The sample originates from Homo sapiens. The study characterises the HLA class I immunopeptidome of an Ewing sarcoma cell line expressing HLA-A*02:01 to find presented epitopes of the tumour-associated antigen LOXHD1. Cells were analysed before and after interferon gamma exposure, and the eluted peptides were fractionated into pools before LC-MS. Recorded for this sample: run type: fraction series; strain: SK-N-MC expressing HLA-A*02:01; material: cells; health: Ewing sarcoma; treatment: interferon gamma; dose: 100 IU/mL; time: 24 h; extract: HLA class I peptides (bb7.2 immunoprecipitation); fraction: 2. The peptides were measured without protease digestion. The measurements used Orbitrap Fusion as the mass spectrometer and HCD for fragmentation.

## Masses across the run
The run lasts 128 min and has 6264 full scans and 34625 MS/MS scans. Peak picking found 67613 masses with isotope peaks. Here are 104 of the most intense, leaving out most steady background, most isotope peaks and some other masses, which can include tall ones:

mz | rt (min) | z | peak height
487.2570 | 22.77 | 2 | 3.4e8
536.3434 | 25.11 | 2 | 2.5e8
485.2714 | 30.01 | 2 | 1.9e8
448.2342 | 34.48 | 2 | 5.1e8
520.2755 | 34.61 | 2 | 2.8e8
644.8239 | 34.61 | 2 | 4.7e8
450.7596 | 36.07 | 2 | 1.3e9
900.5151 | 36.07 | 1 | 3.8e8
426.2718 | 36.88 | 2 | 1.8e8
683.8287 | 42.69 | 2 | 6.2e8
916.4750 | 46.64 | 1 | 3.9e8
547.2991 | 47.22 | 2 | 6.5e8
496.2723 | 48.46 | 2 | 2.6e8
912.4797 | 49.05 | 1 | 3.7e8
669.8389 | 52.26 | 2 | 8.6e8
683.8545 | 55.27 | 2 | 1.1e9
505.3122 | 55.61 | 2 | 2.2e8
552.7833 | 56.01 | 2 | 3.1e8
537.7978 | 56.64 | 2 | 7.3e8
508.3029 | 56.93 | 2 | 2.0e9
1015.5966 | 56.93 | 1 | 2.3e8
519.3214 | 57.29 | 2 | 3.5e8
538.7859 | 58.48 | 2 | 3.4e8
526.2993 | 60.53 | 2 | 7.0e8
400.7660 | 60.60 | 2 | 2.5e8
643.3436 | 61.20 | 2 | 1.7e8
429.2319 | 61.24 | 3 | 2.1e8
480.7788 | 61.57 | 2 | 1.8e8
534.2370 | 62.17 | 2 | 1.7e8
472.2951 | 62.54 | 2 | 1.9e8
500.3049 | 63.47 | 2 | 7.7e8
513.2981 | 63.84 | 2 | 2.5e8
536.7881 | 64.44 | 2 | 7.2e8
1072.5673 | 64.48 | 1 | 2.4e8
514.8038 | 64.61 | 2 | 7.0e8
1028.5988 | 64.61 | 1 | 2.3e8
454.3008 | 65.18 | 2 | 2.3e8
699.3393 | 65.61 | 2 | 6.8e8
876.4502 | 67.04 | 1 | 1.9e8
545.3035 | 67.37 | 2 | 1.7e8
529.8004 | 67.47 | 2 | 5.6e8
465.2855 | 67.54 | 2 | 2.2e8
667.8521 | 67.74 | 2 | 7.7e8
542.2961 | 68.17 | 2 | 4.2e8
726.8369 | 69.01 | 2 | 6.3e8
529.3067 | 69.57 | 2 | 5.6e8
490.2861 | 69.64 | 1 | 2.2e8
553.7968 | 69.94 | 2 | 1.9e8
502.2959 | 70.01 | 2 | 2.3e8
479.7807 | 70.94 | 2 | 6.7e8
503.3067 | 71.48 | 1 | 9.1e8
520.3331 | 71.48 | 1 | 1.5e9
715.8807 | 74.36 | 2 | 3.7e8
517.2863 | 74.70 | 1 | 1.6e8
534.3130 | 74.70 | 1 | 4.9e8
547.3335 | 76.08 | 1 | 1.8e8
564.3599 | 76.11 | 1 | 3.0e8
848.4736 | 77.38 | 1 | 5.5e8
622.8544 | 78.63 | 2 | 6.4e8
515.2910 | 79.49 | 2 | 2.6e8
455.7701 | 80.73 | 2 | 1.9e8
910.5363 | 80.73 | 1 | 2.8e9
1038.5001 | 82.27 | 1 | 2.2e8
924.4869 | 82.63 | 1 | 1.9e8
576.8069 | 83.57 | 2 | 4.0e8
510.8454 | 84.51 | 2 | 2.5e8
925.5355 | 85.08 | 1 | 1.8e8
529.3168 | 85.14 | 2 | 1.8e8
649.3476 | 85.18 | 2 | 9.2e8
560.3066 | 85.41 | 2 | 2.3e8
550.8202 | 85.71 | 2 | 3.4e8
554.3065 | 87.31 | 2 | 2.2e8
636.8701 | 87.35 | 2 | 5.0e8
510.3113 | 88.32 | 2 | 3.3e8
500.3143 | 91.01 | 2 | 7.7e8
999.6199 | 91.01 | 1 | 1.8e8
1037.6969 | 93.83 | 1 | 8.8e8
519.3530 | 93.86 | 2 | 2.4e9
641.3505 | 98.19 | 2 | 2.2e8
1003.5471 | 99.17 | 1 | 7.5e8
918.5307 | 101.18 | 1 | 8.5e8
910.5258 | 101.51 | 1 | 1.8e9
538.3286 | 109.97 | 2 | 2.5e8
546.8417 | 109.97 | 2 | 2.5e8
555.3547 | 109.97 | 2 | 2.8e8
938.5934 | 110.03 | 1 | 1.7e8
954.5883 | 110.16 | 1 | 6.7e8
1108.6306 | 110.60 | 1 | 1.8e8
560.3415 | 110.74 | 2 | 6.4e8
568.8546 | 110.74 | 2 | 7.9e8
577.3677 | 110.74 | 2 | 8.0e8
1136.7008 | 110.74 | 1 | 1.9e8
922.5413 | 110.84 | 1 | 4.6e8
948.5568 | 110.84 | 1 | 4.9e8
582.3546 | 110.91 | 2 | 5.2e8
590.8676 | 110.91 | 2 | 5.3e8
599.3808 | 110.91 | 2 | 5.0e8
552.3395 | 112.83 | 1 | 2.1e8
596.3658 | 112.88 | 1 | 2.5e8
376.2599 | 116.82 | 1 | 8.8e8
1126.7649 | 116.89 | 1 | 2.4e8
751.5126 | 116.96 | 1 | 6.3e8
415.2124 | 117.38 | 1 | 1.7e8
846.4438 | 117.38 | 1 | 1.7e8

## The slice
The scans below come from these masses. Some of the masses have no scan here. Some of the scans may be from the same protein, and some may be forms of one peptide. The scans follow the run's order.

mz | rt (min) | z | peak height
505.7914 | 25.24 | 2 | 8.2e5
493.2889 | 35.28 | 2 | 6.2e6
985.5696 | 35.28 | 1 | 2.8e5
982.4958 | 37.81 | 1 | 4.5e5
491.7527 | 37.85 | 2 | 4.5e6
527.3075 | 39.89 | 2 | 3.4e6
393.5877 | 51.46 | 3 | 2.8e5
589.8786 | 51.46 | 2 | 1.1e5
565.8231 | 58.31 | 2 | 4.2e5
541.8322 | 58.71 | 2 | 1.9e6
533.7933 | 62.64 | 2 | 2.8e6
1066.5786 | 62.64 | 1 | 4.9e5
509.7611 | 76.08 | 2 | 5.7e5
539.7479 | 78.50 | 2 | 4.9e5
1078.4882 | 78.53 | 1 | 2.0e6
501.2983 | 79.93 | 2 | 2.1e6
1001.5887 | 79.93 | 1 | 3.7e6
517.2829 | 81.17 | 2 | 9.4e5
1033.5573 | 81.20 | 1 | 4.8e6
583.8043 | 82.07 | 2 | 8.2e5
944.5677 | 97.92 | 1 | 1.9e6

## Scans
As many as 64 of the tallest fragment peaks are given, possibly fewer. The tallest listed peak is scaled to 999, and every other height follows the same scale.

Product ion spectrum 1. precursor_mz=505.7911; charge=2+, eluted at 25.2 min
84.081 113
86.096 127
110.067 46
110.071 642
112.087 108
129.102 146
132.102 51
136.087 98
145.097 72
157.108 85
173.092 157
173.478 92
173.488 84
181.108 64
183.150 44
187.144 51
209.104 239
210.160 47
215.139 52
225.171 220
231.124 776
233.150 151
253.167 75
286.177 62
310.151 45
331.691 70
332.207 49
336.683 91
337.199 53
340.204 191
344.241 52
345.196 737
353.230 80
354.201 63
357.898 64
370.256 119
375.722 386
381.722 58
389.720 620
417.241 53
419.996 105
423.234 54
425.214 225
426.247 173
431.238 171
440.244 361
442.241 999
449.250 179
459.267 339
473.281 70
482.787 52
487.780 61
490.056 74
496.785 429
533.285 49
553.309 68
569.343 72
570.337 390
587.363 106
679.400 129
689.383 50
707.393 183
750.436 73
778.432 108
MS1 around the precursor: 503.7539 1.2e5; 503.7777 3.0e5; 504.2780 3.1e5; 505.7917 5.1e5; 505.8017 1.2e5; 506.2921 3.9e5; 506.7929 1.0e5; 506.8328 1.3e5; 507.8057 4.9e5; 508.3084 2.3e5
Marked peaks:
132.102	y1 +L
233.150	y2 +T
569.343	y5 +KHA
442.241	b4
570.337	b5 +K
707.393	b6 +H
354.201	b6++
778.432	b7 +A
389.720	b7++
440.244	b8++ +T
215.139	y2-H2O
286.177	y3-H2O
423.234	y4-H2O
253.167	b2-NH3
425.214	b4-NH3
553.309	b5-NH3
689.383	b6-H2O
345.196	b6-H2O++
431.238	b8-H2O++
679.400	a6
750.436	a7
496.785	parent-H2O++
145.097	internal AT-CO
173.092	internal AT
181.108	internal HA-CO
209.104	internal HA
310.151	internal HAT
337.199	internal KHA
84.081	imm(K-NH3)
86.096	imm(L/I)
110.071	imm(H)
112.087	imm(R-NH3)
Best match: RLGDKHATL 99%
From: Transcription intermediary factor 1-beta (TRIM28, Q13263)

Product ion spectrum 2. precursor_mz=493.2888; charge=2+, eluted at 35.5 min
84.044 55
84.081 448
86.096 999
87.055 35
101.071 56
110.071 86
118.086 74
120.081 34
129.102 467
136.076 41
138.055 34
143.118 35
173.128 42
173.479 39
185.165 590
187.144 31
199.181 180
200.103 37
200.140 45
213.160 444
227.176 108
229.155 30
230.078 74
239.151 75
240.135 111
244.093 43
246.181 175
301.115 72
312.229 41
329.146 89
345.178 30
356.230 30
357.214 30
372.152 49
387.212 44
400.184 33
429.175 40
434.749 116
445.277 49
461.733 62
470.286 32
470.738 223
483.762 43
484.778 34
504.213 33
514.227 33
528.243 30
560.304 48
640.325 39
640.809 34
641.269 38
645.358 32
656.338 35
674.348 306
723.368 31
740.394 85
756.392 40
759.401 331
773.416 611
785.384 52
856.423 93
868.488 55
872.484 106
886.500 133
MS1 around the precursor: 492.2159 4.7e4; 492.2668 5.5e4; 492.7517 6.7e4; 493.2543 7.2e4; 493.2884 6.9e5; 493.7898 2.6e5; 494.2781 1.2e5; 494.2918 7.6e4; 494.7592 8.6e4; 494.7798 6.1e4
Marked peaks:
118.086	y1 +V
246.181	y2 +K
445.277	y4 +AQ
560.304	y5 +D
674.348	y6 +N
773.416	y7 +V
387.212	y7++
886.500	y8 +L
213.160	b2 +VL
312.229	b3 +V
740.394	b7
868.488	b8 +K
434.749	b8++
229.155	y2-NH3
356.230	y3-H2O
357.214	y3-NH3
656.338	y6-H2O
756.392	y7-NH3
723.368	b7-NH3
185.165	a2
484.778	parent-NH3++
200.103	internal AQ
230.078	internal ND
301.115	internal NDA
329.146	internal VND
400.184	internal VNDA
429.175	internal NDAQ
84.044	imm(Q-NH3)
84.081	imm(K-NH3)
86.096	imm(L/I)
87.055	imm(N)
101.071	imm(Q)
Best match: VLVNDAQKV 99%
From: Transcription intermediary factor 1-beta (TRIM28, Q13263)

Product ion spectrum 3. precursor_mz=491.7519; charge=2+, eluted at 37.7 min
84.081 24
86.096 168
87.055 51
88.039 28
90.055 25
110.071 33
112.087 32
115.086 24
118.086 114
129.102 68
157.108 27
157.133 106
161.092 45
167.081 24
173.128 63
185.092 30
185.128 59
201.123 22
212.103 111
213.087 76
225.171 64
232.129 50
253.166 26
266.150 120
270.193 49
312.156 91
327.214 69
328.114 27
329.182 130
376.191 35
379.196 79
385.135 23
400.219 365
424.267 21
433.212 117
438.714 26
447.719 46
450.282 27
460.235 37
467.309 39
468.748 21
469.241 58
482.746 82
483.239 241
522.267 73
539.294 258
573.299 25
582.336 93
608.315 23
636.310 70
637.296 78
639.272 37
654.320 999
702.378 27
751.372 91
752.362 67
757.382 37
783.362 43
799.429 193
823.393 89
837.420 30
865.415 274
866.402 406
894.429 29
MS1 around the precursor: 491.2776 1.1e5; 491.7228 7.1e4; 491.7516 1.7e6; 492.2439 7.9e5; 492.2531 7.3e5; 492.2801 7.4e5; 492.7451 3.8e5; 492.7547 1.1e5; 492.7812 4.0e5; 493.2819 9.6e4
Marked peaks:
118.086	y1 +V
232.129	y2 +N
329.182	y3 +P
270.193	b2 +RL
327.214	b3 +G
424.267	b4 +P
539.294	b5 +D
654.320	b6 +D
751.372	b7 +P
376.191	b7++
865.415	b8 +N
433.212	b8++
312.156	y3-NH3
253.166	b2-NH3
522.267	b5-NH3
636.310	b6-H2O
637.296	b6-NH3
837.420	a8
482.746	parent-H2O++
483.239	parent-NH3++
185.092	internal PD-CO
212.103	internal PN
213.087	internal PD
328.114	internal PDD
385.135	internal GPDD
86.096	imm(L/I)
87.055	imm(N)
88.039	imm(D)
112.087	imm(R-NH3)
Best match: RLGPDDPNV 99%
From: Kinesin light chain 2 (KLC2, Q9H0B6)
Probably mixed in: SLDEHGIAAA [z=2] - y1 90.055, y2 161.092, b2 201.123, b6 639.272, b7 752.362, y8 783.362, b8 823.393, b9 894.429

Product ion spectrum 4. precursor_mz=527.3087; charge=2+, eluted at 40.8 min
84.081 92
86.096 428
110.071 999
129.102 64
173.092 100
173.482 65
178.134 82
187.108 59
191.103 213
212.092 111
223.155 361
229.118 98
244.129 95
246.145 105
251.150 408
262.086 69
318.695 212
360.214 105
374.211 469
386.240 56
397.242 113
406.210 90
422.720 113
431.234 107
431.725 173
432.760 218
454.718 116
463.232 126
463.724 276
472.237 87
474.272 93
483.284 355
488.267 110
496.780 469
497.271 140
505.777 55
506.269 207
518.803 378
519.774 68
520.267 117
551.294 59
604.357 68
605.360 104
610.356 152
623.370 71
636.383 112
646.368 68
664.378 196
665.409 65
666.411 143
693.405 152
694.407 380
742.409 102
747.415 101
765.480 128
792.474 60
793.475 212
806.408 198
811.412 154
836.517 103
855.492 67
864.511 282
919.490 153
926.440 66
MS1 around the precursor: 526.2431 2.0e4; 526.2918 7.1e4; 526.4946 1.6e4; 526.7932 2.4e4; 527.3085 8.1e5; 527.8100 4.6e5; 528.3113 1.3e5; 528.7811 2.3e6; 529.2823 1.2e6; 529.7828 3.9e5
Marked peaks: no ion series assigned
Best match: none found

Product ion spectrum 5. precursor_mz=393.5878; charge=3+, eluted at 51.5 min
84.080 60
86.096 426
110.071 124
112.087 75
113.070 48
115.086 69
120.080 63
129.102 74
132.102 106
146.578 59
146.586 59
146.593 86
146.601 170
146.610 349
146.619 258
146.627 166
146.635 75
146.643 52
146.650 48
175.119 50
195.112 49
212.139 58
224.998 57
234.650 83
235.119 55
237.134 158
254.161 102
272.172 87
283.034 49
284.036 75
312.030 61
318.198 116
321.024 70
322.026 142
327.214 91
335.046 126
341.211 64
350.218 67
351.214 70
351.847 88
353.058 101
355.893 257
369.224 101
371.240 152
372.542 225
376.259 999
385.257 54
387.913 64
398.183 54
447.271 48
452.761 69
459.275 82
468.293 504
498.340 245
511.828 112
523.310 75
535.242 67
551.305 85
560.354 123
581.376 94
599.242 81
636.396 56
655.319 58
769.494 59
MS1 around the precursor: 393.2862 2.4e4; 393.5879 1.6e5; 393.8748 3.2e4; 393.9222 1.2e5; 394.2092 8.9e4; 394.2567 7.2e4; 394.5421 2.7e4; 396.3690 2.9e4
Marked peaks:
132.102	y1 +L
498.340	y4 +PRL
769.494	y7 +SAL
511.828	y9++ +PR
254.161	b2 +RP
341.211	b6++
237.134	b2-NH3
551.305	b5-NH3
459.275	b8-NH3++
387.913	parent-NH3+++
86.096	imm(L/I)
112.087	imm(R-NH3)
Best match: RPRSALPRLL 98%
From: Frizzled-2 (FZD2, Q14332)

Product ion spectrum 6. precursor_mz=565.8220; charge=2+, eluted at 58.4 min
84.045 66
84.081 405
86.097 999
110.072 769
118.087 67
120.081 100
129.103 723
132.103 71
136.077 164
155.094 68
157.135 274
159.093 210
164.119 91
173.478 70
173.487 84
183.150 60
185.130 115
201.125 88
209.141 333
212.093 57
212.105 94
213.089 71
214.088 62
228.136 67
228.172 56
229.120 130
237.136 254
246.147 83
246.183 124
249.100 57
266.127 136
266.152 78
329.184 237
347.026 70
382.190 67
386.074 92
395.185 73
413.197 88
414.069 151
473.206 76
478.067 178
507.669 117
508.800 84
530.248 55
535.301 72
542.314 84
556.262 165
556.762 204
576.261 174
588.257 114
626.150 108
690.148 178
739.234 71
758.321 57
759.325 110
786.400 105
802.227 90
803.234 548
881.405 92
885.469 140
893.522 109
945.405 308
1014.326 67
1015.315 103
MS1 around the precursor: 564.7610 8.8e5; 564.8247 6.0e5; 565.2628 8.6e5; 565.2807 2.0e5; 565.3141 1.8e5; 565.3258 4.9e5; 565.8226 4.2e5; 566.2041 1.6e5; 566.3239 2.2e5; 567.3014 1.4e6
Marked peaks:
118.087	y1 +V
246.183	y2 +K
266.127	b2 +HQ
413.197	b3 +F
576.261	b4 +Y
786.400	b6 +PL
885.469	b7 +V
228.172	y2-H2O
249.100	b2-NH3
395.185	b3-H2O
84.045	imm(Q-NH3)
84.081	imm(K-NH3)
86.097	imm(L/I)
110.072	imm(H)
120.081	imm(F)
136.077	imm(Y)
Best match: HQFYPLVKV 99%
From: Frizzled-2 (FZD2, Q14332) (or a close relative)

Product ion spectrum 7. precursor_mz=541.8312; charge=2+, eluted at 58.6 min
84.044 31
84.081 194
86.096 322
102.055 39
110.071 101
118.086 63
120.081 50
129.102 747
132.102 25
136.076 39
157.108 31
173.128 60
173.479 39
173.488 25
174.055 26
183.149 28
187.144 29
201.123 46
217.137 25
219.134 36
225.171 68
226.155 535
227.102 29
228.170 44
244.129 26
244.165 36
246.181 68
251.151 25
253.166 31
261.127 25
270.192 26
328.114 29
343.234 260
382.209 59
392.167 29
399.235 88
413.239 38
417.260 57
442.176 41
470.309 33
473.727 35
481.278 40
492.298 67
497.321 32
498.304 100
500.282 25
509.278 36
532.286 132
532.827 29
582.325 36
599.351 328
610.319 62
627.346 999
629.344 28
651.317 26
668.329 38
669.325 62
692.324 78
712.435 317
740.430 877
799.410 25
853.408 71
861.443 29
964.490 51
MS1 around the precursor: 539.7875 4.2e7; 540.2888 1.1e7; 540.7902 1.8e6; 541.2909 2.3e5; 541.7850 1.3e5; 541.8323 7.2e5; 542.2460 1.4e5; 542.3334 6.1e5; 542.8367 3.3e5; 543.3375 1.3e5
Marked peaks:
118.086	y1 +V
246.181	y2 +K
343.234	y3 +P
270.192	b2 +RI
399.235	b3 +E
498.304	b4 +V
627.346	b5 +E
740.430	b6 +I
228.170	y2-H2O
253.166	b2-NH3
382.209	b3-NH3
481.278	b4-NH3
610.319	b5-NH3
470.309	a4
599.351	a5
712.435	a6
532.827	parent-H2O++
226.155	internal PK
84.044	imm(E-H2O)
84.081	imm(K-NH3)
86.096	imm(L/I)
102.055	imm(E)
Best match: RIEVEIPKV 99%
From: RNA polymerase-associated protein LEO1 (LEO1, Q8WVC0)

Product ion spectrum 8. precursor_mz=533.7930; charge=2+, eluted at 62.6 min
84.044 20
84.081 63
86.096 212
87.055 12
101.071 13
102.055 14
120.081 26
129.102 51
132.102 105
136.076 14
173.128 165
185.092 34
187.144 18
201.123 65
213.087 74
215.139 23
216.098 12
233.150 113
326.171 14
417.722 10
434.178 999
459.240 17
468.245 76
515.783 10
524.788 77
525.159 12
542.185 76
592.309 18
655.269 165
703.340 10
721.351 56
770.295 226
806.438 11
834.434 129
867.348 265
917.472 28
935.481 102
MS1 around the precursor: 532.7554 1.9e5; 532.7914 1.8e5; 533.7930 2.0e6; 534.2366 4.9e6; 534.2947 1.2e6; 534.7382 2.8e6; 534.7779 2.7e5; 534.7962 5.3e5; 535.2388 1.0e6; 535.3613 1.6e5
Marked peaks:
132.102	y1 +L
233.150	y2 +T
592.309	b5
721.351	b6 +E
834.434	b7 +L
417.722	b7++
935.481	b8 +T
468.245	b8++
215.139	y2-H2O
703.340	b6-H2O
917.472	b8-H2O
459.240	b8-H2O++
806.438	a7
524.788	parent-H2O++
84.044	imm(E-H2O)
84.081	imm(K-NH3)
86.096	imm(L/I)
101.071	imm(Q)
102.055	imm(E)
120.081	imm(F)
Best match: KTFSQELTL 99%
From: Zinc finger protein 813 (ZNF813, Q6ZN06) (or a close relative)

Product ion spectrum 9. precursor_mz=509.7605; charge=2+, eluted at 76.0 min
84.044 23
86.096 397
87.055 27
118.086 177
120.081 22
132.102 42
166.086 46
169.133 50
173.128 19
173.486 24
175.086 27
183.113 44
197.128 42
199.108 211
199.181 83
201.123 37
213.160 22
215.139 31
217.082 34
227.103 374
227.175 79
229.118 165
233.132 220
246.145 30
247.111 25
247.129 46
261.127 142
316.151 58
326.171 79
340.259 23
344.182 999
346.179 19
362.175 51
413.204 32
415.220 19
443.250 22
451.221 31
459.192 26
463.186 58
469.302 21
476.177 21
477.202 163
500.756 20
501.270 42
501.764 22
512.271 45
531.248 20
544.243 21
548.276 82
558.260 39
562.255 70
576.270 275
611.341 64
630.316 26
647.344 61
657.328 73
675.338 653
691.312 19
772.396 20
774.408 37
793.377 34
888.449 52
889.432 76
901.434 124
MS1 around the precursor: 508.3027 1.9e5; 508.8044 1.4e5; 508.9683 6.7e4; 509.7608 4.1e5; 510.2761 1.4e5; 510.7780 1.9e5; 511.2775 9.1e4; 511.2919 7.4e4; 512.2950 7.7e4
Marked peaks:
118.086	y1 +V
247.129	y2 +E
344.182	y3 +P
443.250	y4 +V
261.127	b2 +M[+15.9949]I
362.175	b3 +T
477.202	b4 +D
576.270	b5 +V
675.338	b6 +V
772.396	b7 +P
901.434	b8 +E
229.118	y2-H2O
326.171	y3-H2O
197.128	b2-CH4SO
413.204	b4-CH4SO
459.192	b4-H2O
512.271	b5-CH4SO
558.260	b5-H2O
611.341	b6-CH4SO
657.328	b6-H2O
233.132	a2
548.276	a5
647.344	a6
500.756	parent-H2O++
199.108	internal PE-CO
215.139	internal IT
217.082	internal TD
227.103	internal PE
316.151	internal TDV
415.220	internal TDVV
84.044	imm(E-H2O)
86.096	imm(L/I)
Best match: M[+15.9949]ITDVVPEV 99%
From: TOX high mobility group box family member 4 (TOX4, O94842)
Probably mixed in: ILLEGTM[+15.9949]NL [z=2] - y1 132.102, b2 227.175, y2 246.145, b3 340.259, b4 469.302, b7 774.408, y7 793.377, b8 888.449

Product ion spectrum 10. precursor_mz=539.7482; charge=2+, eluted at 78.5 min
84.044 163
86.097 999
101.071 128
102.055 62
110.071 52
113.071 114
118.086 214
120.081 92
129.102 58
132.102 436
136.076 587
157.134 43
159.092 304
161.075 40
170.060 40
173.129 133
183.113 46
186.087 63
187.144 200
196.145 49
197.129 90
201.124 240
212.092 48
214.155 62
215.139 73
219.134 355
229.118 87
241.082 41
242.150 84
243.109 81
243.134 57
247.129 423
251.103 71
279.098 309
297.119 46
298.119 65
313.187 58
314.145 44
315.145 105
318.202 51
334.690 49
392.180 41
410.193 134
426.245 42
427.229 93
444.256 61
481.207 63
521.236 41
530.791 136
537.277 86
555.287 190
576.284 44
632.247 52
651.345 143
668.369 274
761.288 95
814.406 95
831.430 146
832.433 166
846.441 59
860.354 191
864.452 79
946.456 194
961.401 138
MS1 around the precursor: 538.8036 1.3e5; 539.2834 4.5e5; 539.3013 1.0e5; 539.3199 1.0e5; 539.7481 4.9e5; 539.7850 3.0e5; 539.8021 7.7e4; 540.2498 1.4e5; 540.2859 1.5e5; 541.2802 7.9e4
Marked peaks:
118.086	y1 +V
219.134	y2 +T
318.202	y3 +V
576.284	y5 +EE
632.247	b5
761.288	b6 +E
860.354	b7 +V
961.401	b8 +T
201.124	y2-H2O
161.075	a2
84.044	imm(E-H2O)
101.071	imm(Q)
102.055	imm(E)
159.092	imm(W)
Best match: GMWQEEVTV 99%
From: Synaptic vesicle membrane protein VAT-1 homolog (VAT1, Q99536)
Probably mixed in: QLANQIYDL [z=2] - y1 132.102, b2 242.150, y2 247.129, b3 313.187, y3 410.193, b4 427.229, b5 555.287, b6 668.369, b7 831.430, b8 946.456

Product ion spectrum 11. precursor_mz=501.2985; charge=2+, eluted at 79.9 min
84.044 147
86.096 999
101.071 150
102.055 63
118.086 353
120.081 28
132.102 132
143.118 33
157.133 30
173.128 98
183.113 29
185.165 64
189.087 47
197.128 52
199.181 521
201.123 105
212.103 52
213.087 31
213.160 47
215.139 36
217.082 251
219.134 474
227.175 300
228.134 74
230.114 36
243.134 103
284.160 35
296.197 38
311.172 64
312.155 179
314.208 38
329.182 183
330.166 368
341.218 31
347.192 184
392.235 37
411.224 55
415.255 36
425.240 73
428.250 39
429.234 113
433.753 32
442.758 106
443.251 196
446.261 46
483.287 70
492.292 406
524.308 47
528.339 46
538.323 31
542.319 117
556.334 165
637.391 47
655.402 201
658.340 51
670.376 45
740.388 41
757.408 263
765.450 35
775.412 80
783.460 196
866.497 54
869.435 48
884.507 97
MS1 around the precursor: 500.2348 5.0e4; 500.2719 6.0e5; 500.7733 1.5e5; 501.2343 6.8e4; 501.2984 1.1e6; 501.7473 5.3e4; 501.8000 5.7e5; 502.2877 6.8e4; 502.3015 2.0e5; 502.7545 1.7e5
Marked peaks:
118.086	y1 +V
219.134	y2 +T
347.192	y3 +Q
446.261	y4 +V
775.412	y7 +SEL
227.175	b2 +II
314.208	b3 +S
443.251	b4 +E
556.334	b5 +L
655.402	b6 +V
783.460	b7 +Q
884.507	b8 +T
201.123	y2-H2O
329.182	y3-H2O
330.166	y3-NH3
428.250	y4-H2O
429.234	y4-NH3
542.319	y5-NH3
670.376	y6-H2O
757.408	y7-H2O
296.197	b3-H2O
425.240	b4-H2O
538.323	b5-H2O
637.391	b6-H2O
765.450	b7-H2O
866.497	b8-H2O
199.181	a2
415.255	a4
528.339	a5
492.292	parent-H2O++
185.165	internal LV-CO
189.087	internal SE-CO
212.103	internal QT-H2O
213.160	internal LV
215.139	internal EL-CO
217.082	internal SE
228.134	internal VQ
230.114	internal QT
243.134	internal EL
341.218	internal LVQ
84.044	imm(E-H2O)
86.096	imm(L/I)
101.071	imm(Q)
102.055	imm(E)
Best match: IISELVQTV 99%
From: Tissue alpha-L-fucosidase (FUCA1, P04066)

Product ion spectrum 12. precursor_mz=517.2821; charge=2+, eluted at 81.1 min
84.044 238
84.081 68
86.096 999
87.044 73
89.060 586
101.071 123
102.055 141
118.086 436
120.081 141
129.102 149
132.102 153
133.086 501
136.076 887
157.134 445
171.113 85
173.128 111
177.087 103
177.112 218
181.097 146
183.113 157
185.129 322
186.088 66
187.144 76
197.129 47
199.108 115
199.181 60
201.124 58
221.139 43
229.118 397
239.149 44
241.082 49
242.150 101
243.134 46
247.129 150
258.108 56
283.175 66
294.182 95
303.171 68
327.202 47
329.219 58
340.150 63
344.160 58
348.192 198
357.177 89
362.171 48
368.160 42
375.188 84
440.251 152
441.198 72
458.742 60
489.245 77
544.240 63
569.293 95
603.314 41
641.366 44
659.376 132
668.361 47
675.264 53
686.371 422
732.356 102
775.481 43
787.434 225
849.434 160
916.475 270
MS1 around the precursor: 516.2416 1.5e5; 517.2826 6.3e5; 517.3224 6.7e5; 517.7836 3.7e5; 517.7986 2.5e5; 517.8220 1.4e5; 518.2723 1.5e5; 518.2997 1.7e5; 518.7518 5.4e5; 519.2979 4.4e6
Marked peaks:
118.086	y1 +V
247.129	y2 +E
375.188	y3 +Q
686.371	y6 +PTL
849.434	y7 +Y
185.129	b2 +AL
348.192	b3 +Y
659.376	b6 +PTL
787.434	b7 +Q
916.475	b8 +E
229.118	y2-H2O
357.177	y3-H2O
668.361	y6-H2O
641.366	b6-H2O
157.134	a2
171.113	internal PT-CO
181.097	internal PT-H2O
199.108	internal PT
242.150	internal LQ
258.108	internal QE
344.160	internal YPT-H2O
362.171	internal YPT
440.251	internal PTLQ
569.293	internal PTLQE
84.044	imm(E-H2O)
86.096	imm(L/I)
101.071	imm(Q)
102.055	imm(E)
136.076	imm(Y)
Best match: ALYPTLQEV 99%
From: ATP-binding cassette sub-family A member 13 (ABCA13, Q86UQ4)

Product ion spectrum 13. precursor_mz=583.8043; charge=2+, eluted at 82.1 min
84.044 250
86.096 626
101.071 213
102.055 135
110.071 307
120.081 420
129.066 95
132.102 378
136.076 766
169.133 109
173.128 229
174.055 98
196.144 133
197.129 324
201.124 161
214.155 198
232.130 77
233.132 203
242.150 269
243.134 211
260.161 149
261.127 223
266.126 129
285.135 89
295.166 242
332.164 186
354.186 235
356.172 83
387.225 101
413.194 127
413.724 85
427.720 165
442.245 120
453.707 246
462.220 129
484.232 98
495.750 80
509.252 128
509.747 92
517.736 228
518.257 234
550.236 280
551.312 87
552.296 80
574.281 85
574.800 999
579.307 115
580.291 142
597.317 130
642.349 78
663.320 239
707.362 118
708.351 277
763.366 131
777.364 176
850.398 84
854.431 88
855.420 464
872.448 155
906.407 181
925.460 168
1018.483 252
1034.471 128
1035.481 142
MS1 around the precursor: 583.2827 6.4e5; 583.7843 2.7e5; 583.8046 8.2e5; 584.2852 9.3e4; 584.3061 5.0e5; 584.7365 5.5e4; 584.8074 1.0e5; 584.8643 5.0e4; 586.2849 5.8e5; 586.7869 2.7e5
Marked peaks:
132.102	y1 +I
295.166	y2 +Y
707.362	y5 +HQF
354.186	y5++
854.431	y6 +F
427.720	y6++
925.460	y7 +A
242.150	b2 +QL
597.317	b5 +AFH
872.448	b7 +QF
518.257	b8++ +Y
442.245	b4-H2O
579.307	b5-H2O
580.291	b5-NH3
708.351	b6-NH3
855.420	b7-NH3
1018.483	b8-NH3
509.252	b8-H2O++
509.747	b8-NH3++
101.071	a1
214.155	a2
574.800	parent-H2O++
266.126	internal HQ
285.135	internal FH
356.172	internal AFH
413.194	internal FHQ
484.232	internal AFHQ
84.044	imm(Q-NH3)
86.096	imm(L/I)
110.071	imm(H)
120.081	imm(F)
136.076	imm(Y)
Best match: QLAFHQFYI 99%
From: Presenilin-1 (PSEN1, P49768)

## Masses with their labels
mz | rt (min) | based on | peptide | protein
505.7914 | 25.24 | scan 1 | RLGDKHATL | TRIM28
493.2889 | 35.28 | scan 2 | VLVNDAQKV | TRIM28
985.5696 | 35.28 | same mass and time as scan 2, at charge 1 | VLVNDAQKV | TRIM28
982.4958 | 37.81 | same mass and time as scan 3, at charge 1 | RLGPDDPNV | KLC2
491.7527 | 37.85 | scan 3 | RLGPDDPNV | KLC2
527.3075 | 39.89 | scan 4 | unlabelled | -
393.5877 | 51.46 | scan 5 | RPRSALPRLL | FZD2
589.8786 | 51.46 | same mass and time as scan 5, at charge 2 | RPRSALPRLL | FZD2
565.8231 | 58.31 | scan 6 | HQFYPLVKV | FZD2 (or a close relative)
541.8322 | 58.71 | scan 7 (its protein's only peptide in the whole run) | RIEVEIPKV | LEO1 (rests on one peptide)
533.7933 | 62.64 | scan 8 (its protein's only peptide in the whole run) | KTFSQELTL | ZNF813 (or a close relative) (rests on one peptide)
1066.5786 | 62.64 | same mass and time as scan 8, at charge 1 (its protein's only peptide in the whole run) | KTFSQELTL | ZNF813 (or a close relative) (rests on one peptide)
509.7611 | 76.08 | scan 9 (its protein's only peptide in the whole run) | M[+15.9949]ITDVVPEV | TOX4 (rests on one peptide)
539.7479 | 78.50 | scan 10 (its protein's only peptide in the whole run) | GMWQEEVTV | VAT1 (rests on one peptide)
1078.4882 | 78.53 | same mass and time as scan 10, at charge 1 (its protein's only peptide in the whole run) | GMWQEEVTV | VAT1 (rests on one peptide)
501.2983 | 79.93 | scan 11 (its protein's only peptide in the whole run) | IISELVQTV | FUCA1 (rests on one peptide)
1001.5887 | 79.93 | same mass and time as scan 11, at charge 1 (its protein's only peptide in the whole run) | IISELVQTV | FUCA1 (rests on one peptide)
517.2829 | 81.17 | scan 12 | ALYPTLQEV | ABCA13
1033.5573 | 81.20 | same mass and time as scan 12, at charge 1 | ALYPTLQEV | ABCA13
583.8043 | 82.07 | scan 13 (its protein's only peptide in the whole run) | QLAFHQFYI | PSEN1 (rests on one peptide)
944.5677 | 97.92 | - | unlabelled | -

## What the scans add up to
- Scans 1 and 2: 2 peptides of Transcription intermediary factor 1-beta (TRIM28, Q13263). These scans cover residues 262-270 and 312-320 of its 835 residues.
- Scans 5 and 6: 2 peptides of Frizzled-2 (FZD2, Q14332). These scans cover residues 2-11 and 74-82 of its 565 residues. 1 of the peptides could also come from a close relative.